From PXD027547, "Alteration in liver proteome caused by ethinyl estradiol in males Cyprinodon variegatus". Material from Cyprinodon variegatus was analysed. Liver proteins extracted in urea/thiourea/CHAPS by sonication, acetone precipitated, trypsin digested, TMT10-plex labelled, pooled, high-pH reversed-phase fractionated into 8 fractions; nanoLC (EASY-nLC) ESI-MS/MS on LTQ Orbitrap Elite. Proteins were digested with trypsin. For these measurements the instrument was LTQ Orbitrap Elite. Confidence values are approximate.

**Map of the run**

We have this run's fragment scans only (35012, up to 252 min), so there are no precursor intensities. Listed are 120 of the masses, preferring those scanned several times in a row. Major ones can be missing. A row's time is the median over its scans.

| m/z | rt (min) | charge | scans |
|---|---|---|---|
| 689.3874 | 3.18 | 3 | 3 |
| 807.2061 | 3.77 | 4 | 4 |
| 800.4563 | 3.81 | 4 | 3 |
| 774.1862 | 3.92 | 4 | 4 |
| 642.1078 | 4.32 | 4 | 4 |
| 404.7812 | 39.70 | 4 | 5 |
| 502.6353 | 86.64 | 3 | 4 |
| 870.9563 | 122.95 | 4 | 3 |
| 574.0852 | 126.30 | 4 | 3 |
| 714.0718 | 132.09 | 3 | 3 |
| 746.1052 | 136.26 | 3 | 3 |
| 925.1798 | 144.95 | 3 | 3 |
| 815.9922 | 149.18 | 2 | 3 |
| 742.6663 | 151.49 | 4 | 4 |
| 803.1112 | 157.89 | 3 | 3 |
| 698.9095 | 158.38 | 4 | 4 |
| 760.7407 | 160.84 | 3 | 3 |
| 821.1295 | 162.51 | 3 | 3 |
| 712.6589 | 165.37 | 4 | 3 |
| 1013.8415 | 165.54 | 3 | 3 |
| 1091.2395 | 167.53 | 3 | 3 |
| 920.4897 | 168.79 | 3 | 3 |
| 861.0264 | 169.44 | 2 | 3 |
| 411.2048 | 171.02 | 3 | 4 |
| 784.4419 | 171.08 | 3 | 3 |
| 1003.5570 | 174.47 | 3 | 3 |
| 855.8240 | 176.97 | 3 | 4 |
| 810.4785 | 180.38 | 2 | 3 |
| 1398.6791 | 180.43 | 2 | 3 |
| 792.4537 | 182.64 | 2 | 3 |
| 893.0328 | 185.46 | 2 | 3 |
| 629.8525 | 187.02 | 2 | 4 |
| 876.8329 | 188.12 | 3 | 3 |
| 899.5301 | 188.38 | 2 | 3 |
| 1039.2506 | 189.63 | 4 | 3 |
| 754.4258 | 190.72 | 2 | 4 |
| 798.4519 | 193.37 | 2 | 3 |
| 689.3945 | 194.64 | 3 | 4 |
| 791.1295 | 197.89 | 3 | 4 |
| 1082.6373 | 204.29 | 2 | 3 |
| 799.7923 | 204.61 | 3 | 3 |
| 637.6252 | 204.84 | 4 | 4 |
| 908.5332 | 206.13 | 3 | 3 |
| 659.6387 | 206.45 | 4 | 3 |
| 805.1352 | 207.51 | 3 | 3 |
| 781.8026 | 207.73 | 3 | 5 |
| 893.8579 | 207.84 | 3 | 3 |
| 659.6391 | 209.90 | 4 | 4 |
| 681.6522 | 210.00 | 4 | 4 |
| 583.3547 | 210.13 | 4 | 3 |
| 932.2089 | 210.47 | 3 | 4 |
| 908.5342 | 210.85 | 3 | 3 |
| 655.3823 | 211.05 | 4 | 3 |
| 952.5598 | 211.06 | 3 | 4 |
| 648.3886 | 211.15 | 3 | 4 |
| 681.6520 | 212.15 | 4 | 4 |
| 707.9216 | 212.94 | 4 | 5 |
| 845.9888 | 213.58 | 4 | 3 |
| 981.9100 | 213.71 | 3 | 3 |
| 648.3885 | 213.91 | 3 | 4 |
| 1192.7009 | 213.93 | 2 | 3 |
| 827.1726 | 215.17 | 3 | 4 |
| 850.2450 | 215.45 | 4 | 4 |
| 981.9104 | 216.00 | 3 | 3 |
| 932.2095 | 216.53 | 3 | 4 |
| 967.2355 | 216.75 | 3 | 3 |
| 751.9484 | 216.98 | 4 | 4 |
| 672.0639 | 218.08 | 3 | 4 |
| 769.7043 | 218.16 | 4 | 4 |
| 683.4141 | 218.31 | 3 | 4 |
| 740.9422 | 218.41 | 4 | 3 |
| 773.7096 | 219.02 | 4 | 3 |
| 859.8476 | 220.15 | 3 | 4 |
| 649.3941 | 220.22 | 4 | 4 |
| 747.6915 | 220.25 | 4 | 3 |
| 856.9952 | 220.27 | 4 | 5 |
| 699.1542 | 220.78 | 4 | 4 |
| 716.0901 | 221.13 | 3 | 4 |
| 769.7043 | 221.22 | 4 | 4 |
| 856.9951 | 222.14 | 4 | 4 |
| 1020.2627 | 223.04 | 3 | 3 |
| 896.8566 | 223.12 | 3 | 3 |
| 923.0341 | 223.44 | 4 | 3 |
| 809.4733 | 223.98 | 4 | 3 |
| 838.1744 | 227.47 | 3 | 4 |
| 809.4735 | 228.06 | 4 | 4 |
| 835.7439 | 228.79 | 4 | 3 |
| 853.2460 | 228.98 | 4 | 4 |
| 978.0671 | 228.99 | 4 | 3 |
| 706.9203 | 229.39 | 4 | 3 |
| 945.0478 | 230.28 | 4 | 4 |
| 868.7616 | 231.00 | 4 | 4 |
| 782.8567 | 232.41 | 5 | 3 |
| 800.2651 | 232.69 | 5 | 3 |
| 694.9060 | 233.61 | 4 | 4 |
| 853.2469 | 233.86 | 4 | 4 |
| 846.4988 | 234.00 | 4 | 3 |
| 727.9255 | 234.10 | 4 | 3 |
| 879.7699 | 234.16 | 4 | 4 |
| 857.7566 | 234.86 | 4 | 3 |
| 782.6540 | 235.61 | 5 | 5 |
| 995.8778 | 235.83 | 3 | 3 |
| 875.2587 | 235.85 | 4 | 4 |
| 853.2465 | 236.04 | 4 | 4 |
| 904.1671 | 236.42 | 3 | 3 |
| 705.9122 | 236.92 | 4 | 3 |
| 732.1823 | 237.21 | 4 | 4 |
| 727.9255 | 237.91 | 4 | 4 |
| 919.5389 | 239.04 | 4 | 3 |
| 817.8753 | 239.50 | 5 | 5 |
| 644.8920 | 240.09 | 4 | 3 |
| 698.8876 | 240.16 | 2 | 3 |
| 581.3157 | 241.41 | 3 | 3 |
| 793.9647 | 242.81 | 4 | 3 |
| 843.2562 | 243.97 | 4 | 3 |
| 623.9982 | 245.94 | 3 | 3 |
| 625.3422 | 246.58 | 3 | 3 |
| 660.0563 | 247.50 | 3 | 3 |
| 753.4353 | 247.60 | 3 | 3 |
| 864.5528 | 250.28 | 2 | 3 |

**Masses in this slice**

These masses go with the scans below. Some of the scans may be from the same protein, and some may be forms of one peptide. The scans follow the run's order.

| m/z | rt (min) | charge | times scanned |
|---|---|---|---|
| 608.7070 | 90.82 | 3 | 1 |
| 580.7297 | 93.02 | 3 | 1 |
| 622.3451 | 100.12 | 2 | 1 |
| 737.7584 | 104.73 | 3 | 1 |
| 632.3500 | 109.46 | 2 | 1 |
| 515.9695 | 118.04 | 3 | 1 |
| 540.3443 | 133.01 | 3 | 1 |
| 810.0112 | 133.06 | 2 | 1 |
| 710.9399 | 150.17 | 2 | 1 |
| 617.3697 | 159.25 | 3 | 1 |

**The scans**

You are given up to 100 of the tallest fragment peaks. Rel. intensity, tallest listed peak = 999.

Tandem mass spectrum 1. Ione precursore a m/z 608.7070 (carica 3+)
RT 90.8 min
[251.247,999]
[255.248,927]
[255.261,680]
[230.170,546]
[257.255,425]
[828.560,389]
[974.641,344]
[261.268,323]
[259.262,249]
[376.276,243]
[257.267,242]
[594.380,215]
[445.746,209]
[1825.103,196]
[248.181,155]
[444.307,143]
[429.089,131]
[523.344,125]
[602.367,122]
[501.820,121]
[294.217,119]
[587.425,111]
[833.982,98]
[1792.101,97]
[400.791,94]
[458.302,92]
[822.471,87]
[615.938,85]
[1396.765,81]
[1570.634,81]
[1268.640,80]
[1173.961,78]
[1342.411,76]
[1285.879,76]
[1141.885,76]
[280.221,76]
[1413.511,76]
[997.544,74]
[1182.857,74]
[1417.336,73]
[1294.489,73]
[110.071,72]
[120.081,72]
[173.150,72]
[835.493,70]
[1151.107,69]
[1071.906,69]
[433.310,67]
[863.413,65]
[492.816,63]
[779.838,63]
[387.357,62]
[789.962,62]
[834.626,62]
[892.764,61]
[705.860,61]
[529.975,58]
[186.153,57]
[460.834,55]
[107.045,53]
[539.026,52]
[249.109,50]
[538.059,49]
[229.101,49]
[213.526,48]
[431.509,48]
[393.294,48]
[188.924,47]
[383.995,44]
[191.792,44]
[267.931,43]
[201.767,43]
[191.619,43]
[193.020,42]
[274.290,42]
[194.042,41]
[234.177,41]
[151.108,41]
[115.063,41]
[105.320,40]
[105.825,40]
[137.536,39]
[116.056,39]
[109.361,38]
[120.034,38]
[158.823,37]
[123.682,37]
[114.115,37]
Suggested sequence: (tmt)-K(tmt)IQSSPMAFK(tmt)
Assignment confidence: 0.90
Labelled peaks:
230.17	whole tag
828.56	b3
376.28	y1
594.38	y3
523.34	y2
501.82	b5^2
294.22	b1^2
587.43	b1
458.30	b4^2
822.47	y5
120.08	F immonium
492.82	b5-18^2

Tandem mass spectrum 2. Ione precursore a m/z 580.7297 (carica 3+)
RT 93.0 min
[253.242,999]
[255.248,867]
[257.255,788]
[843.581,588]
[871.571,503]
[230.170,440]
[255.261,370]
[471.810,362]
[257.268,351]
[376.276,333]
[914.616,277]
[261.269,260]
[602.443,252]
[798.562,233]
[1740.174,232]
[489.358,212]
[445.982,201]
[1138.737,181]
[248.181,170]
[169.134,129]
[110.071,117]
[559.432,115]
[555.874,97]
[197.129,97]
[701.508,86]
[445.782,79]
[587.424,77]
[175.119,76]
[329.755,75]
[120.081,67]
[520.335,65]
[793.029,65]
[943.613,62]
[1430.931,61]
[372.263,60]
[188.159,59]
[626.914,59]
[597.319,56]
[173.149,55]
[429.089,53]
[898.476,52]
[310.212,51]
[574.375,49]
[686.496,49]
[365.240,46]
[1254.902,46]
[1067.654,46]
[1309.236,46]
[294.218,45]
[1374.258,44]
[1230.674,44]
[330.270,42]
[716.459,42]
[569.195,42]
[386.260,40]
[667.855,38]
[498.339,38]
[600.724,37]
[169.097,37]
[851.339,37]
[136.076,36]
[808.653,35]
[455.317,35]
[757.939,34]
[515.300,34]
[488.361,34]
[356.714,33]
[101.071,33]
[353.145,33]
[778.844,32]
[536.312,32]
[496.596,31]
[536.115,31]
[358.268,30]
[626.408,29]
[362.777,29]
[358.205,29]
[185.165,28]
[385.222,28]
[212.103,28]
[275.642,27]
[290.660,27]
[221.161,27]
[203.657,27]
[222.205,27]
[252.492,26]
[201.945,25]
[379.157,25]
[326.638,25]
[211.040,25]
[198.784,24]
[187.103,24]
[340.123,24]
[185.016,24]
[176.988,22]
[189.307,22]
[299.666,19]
Suggested sequence: (tmt)-K(tmt)VGQAPVLLK(tmt)
Assignment confidence: 0.99
Labelled peaks:
843.58	a4
871.57	b4
230.17	whole tag
471.81	b5^2
376.28	y1
602.44	y3
798.56	y5
1740.17	precursor
489.36	y2
1138.74	b7
559.43	a1
701.51	y4
587.42	b1
520.34	b6^2
372.26	b3^2
310.21	int(PVL)
686.50	b2
294.22	b1^2
101.07	Q immonium
626.41	b8^2

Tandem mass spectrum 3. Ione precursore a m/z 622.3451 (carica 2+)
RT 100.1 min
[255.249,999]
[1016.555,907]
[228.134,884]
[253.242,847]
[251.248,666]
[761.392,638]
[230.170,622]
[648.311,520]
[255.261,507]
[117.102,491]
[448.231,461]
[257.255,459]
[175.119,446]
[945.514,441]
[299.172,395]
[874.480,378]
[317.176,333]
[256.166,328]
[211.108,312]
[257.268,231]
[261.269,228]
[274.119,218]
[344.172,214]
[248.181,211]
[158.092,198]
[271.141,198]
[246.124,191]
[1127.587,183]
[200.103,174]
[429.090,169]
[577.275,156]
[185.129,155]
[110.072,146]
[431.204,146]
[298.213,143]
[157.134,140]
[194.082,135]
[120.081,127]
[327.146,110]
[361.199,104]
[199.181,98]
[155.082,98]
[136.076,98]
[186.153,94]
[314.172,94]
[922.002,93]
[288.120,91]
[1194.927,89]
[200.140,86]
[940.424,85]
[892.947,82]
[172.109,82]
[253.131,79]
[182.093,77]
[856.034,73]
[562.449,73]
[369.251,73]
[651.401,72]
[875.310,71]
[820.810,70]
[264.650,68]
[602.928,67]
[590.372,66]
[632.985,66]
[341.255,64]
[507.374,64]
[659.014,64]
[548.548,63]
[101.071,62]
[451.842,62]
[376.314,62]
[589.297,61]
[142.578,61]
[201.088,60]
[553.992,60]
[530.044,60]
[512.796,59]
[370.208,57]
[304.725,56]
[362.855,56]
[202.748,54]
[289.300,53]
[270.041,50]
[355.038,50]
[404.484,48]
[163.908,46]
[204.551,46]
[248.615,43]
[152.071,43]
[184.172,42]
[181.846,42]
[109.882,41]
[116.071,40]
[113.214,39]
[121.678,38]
Suggested sequence: VQAAIIAESWR
Assignment confidence: 0.99
Labelled peaks:
1016.56	y9
228.13	b2
761.39	y6
648.31	y5
448.23	y3
175.12	y1
945.51	y8
299.17	b3
874.48	y7
256.17	int(AAI)
211.11	b2-17
344.17	y2-17
158.09	y1-17
271.14	int(QAA)
1127.59	y10-17
577.28	y4
431.20	y3-17
298.21	int(AII)
361.20	y2
314.17	int(IAE)
288.12	int(AES)
200.14	a2
369.25	int(AAII)
101.07	Q immonium
370.21	b4

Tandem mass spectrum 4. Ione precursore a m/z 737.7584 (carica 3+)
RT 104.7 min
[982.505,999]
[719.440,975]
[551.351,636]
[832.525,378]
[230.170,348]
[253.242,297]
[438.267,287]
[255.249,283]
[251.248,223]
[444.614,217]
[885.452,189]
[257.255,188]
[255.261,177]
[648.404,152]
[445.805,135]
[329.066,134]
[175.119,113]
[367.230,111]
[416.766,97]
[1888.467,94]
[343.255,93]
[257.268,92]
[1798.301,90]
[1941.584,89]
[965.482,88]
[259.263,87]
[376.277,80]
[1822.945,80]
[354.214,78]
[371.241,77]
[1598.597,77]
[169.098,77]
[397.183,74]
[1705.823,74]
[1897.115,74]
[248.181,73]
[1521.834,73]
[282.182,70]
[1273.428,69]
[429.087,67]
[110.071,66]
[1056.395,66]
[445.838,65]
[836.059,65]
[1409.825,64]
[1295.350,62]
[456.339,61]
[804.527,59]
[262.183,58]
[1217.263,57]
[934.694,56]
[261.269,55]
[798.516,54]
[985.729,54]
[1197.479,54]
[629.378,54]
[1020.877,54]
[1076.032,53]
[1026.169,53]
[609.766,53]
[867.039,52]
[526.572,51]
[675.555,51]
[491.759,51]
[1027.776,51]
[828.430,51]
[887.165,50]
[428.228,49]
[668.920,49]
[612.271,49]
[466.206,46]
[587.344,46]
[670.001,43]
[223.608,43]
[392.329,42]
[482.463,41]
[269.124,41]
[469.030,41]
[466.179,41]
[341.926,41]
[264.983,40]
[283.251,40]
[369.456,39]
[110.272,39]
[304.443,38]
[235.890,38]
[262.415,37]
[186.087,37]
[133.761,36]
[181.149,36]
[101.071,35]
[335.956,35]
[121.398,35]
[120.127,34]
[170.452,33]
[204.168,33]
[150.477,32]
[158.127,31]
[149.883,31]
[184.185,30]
Suggested sequence: (tmt)-HAIPALVANLPGGGQSQPVR
Assignment confidence: 0.99
Labelled peaks:
982.51	y10
719.44	b5
551.35	b3
832.53	b6
230.17	whole tag
438.27	b2
885.45	y9
648.40	b4
175.12	y1
367.23	b1
416.77	b6^2
965.48	y10-17
354.21	y3-17
371.24	y3
169.10	int(PA)
397.18	int(PGGGQ)
282.18	int(AIP)
110.07	H immonium
804.53	a6
491.76	y10^2
828.43	y8
269.12	int(PGGG)
186.09	int(AN)
101.07	Q immonium

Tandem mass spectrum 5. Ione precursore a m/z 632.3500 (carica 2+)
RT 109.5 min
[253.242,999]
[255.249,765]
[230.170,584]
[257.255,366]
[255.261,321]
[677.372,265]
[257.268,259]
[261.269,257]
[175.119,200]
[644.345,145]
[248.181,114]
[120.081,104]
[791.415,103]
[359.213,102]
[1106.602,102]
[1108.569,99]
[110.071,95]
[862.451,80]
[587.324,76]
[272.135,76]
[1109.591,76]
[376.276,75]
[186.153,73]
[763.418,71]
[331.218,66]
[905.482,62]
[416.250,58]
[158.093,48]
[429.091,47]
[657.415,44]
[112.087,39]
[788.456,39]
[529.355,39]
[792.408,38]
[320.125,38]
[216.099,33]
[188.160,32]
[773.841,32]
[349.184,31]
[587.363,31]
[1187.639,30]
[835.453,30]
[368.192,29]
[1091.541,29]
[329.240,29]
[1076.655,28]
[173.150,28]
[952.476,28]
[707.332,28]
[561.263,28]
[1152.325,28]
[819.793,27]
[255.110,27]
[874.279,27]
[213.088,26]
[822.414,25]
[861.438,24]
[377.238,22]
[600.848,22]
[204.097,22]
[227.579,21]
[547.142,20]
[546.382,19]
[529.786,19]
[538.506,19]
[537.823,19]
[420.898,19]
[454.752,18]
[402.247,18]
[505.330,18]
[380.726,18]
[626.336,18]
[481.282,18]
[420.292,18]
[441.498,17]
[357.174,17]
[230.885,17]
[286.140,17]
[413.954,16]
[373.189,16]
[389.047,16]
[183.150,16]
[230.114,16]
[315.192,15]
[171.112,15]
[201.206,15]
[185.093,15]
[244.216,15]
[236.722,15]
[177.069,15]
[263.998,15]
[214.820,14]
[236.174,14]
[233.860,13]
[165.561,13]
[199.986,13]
Suggested sequence: (tmt)-EIDGFALNR
Assignment confidence: 0.99
Labelled peaks:
230.17	whole tag
677.37	y6
175.12	y1
644.35	b4
120.08	F immonium
791.42	b5
359.21	b1
862.45	b6
587.32	b3
272.14	y2-17
763.42	a5
331.22	a1
905.48	y8
158.09	y1-17
112.09	R-17 immonium
792.41	y7
402.25	y3
626.34	b4-18

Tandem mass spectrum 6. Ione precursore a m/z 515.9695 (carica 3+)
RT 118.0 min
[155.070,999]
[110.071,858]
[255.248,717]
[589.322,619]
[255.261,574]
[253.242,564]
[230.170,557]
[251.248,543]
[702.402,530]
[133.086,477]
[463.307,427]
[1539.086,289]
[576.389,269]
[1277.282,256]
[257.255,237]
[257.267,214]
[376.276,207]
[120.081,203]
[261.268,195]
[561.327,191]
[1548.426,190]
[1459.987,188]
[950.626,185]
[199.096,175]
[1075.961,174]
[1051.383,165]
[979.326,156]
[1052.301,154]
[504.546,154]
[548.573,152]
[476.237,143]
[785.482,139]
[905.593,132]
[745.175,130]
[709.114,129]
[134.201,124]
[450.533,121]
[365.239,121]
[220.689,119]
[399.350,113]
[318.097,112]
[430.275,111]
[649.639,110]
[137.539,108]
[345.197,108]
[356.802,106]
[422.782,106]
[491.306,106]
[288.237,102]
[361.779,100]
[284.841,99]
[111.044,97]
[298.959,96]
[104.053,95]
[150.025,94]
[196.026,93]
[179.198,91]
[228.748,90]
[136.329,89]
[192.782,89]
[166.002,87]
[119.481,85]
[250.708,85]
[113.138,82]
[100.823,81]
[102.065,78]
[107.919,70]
Suggested sequence: (tmt)-DMLLMHLSK(tmt)
Assignment confidence: 0.99
Labelled peaks:
110.07	H immonium
589.32	b3
230.17	whole tag
702.40	b4
463.31	y2
576.39	y3
376.28	y1
561.33	a3
476.24	b2
345.20	b1
104.05	M immonium

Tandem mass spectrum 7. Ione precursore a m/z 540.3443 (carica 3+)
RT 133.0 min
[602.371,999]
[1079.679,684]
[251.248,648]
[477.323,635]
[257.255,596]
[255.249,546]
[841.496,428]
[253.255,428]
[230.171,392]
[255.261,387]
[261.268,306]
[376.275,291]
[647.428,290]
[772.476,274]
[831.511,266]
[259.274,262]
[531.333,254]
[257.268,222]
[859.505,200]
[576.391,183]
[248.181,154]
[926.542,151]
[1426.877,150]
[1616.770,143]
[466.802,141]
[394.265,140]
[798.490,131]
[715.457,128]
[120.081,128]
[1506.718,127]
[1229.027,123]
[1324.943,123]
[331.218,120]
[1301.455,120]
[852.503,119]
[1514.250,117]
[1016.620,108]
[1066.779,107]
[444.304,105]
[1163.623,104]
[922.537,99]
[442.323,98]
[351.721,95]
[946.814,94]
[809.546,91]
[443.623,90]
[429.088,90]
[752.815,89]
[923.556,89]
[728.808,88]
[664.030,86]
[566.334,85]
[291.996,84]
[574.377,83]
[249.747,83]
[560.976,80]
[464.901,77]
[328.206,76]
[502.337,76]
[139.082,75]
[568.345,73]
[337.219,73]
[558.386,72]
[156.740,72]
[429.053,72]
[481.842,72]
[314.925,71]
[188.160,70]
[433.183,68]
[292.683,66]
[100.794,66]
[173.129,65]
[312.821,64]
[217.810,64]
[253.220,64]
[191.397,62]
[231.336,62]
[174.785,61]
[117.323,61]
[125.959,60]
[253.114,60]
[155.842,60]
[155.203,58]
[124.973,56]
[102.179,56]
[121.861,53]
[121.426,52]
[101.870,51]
Suggested sequence: (tmt)-TLSALGSLAVTK(tmt)
Assignment confidence: 0.99
Labelled peaks:
602.37	b4
477.32	y2
841.50	b7-18
230.17	whole tag
376.28	y1
647.43	y4
772.48	b6
831.51	a7
531.33	b3
859.51	b7
576.39	y3
715.46	b5
331.22	b1
444.30	b2
574.38	a4
558.39	y3-18

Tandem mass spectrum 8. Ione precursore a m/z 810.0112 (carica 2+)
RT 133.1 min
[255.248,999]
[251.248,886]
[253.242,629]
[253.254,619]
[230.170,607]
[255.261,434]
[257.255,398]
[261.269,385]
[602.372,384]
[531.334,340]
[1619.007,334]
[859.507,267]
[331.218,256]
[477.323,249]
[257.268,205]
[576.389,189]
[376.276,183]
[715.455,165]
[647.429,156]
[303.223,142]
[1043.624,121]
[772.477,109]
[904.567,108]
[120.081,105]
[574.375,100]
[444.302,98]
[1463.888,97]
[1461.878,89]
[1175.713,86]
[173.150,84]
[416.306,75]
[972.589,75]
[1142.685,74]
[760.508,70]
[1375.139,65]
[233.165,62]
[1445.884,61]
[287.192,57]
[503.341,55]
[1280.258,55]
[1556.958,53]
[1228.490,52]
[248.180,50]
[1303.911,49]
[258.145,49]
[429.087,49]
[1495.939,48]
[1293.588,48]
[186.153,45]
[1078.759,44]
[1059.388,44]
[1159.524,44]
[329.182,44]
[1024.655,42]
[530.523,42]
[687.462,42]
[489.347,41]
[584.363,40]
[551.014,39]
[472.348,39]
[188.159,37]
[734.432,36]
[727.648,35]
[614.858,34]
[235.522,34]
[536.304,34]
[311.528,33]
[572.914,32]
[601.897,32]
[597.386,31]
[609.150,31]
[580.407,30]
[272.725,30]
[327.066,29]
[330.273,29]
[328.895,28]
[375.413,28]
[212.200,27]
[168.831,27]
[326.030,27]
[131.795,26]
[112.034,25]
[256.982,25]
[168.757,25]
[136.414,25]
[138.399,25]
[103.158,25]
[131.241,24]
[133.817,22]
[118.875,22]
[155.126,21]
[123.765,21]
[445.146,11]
Same neutral mass as scan 7, at another charge and at about the same time. Shared peaks include scan 7's b4, b5, b6, b7, y1, y2, y3 and y4.
Suggested sequence: (tmt)-TLSALGSLAVTK(tmt)
Assignment confidence: 0.99
Labelled peaks:
230.17	whole tag
602.37	b4
531.33	b3
1619.01	precursor
859.51	b7
331.22	b1
477.32	y2
576.39	y3
376.28	y1
715.46	b5
647.43	y4
303.22	a1
1043.62	b9
772.48	b6
904.57	y7
574.38	a4
444.30	b2
1175.71	y10
416.31	a2
972.59	b8
760.51	y5
503.34	a3
258.15	int(LGS)
329.18	int(SALG)
687.46	a5
584.36	b4-18

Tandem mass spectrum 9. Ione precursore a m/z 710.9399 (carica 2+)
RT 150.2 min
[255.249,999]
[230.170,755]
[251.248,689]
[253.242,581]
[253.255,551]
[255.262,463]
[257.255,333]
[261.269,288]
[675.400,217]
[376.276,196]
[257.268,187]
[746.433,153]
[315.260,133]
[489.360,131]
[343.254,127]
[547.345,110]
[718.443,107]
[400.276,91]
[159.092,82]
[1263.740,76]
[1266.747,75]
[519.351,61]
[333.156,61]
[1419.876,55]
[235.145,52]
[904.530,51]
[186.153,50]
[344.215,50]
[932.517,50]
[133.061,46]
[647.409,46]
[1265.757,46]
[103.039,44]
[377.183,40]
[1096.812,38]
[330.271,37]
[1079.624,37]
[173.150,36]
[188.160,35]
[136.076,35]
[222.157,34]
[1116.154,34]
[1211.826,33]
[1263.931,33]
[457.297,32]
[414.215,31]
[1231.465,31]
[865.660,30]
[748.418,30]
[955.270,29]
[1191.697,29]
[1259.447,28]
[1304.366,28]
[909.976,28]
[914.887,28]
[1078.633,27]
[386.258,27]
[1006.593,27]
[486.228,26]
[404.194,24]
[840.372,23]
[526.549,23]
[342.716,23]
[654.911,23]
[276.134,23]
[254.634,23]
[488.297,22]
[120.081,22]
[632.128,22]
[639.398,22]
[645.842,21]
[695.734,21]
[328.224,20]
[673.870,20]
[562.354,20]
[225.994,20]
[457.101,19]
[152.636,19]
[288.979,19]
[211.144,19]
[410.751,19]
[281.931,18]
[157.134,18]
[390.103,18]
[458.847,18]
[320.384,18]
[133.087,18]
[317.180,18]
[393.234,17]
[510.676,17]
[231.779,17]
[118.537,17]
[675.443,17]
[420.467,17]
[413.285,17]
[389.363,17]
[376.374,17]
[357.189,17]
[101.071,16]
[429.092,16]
Suggested sequence: (tmt)-LGFQAWLK(tmt)
Assignment confidence: 0.99
Labelled peaks:
230.17	whole tag
675.40	b4
376.28	y1
746.43	b5
315.26	a1
489.36	y2
343.25	b1
547.35	b3
718.44	a5
400.28	b2
159.09	W immonium
519.35	a3
904.53	a6
932.52	b6
647.41	a4
1078.63	y7
120.08	F immonium
675.44	y3
101.07	Q immonium

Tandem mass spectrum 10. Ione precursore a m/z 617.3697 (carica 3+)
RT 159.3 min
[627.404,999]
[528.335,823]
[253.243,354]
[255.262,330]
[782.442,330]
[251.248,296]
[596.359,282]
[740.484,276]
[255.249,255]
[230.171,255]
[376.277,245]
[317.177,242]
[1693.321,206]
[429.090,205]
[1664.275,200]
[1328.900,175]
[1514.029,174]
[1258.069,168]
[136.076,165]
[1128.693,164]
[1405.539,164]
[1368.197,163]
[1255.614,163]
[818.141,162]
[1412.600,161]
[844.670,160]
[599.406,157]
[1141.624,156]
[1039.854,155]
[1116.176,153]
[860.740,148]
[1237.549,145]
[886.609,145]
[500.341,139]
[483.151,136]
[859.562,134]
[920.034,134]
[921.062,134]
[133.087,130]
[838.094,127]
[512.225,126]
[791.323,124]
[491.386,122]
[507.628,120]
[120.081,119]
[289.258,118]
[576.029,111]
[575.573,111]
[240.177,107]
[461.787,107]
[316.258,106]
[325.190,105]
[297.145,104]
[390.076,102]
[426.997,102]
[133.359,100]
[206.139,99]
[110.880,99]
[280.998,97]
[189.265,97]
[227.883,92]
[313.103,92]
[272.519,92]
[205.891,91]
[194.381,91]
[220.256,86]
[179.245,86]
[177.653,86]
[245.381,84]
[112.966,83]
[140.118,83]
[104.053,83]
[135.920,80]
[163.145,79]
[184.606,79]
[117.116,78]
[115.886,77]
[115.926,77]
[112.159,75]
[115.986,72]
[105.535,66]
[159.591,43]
Suggested sequence: (tmt)-GAGLVLQTVWGYK(tmt)
Assignment confidence: 0.99
Labelled peaks:
627.40	b5
528.34	b4
782.44	y4
596.36	y3
740.48	b6
230.17	whole tag
376.28	y1
136.08	Y immonium
599.41	a5
500.34	a4

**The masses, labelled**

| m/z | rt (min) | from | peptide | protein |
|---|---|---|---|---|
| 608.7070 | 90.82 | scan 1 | (tmt)-K(tmt)IQSSPMAFK(tmt) | Transgelin (A0A3Q2E978) |
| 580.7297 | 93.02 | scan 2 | (tmt)-K(tmt)VGQAPVLLK(tmt) | Crystallin, lambda 1 (A0A3Q2D7C1) |
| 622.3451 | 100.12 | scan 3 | VQAAIIAESWR | Crystallin, lambda 1 (A0A3Q2D7C1) |
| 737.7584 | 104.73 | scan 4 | (tmt)-HAIPALVANLPGGGQSQPVR | Catenin (cadherin-associated protein), delta 1 (A0A3Q2DMM1) |
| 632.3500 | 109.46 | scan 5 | (tmt)-EIDGFALNR | Crystallin, lambda 1 (A0A3Q2D7C1) |
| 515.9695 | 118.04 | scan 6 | (tmt)-DMLLMHLSK(tmt) | Crystallin, lambda 1 (A0A3Q2D7C1) |
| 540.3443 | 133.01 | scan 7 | (tmt)-TLSALGSLAVTK(tmt) | Transgelin (A0A3Q2E978) |
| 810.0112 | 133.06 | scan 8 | (tmt)-TLSALGSLAVTK(tmt) | Transgelin (A0A3Q2E978) |
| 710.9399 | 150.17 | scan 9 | (tmt)-LGFQAWLK(tmt) | Transgelin (A0A3Q2E978) |
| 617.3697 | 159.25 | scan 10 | (tmt)-GAGLVLQTVWGYK(tmt) | Catenin (cadherin-associated protein), delta 1 (A0A3Q2DMM1) |

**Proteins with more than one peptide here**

- Scans 1, 7, 8 and 9: 3 peptides of Transgelin (A0A3Q2E978). These scans cover residues 57-64, 85-94 and 134-145 of its 204 residues.
- Scans 2, 3, 5 and 6: 4 peptides of Crystallin, lambda 1 (A0A3Q2D7C1). These scans cover residues 153-162, 164-183 and 279-287 of its 292 residues.
- Scans 4 and 10: 2 peptides of Catenin (cadherin-associated protein), delta 1 (A0A3Q2DMM1). These scans cover residues 741-760 and 813-825 of its 929 residues.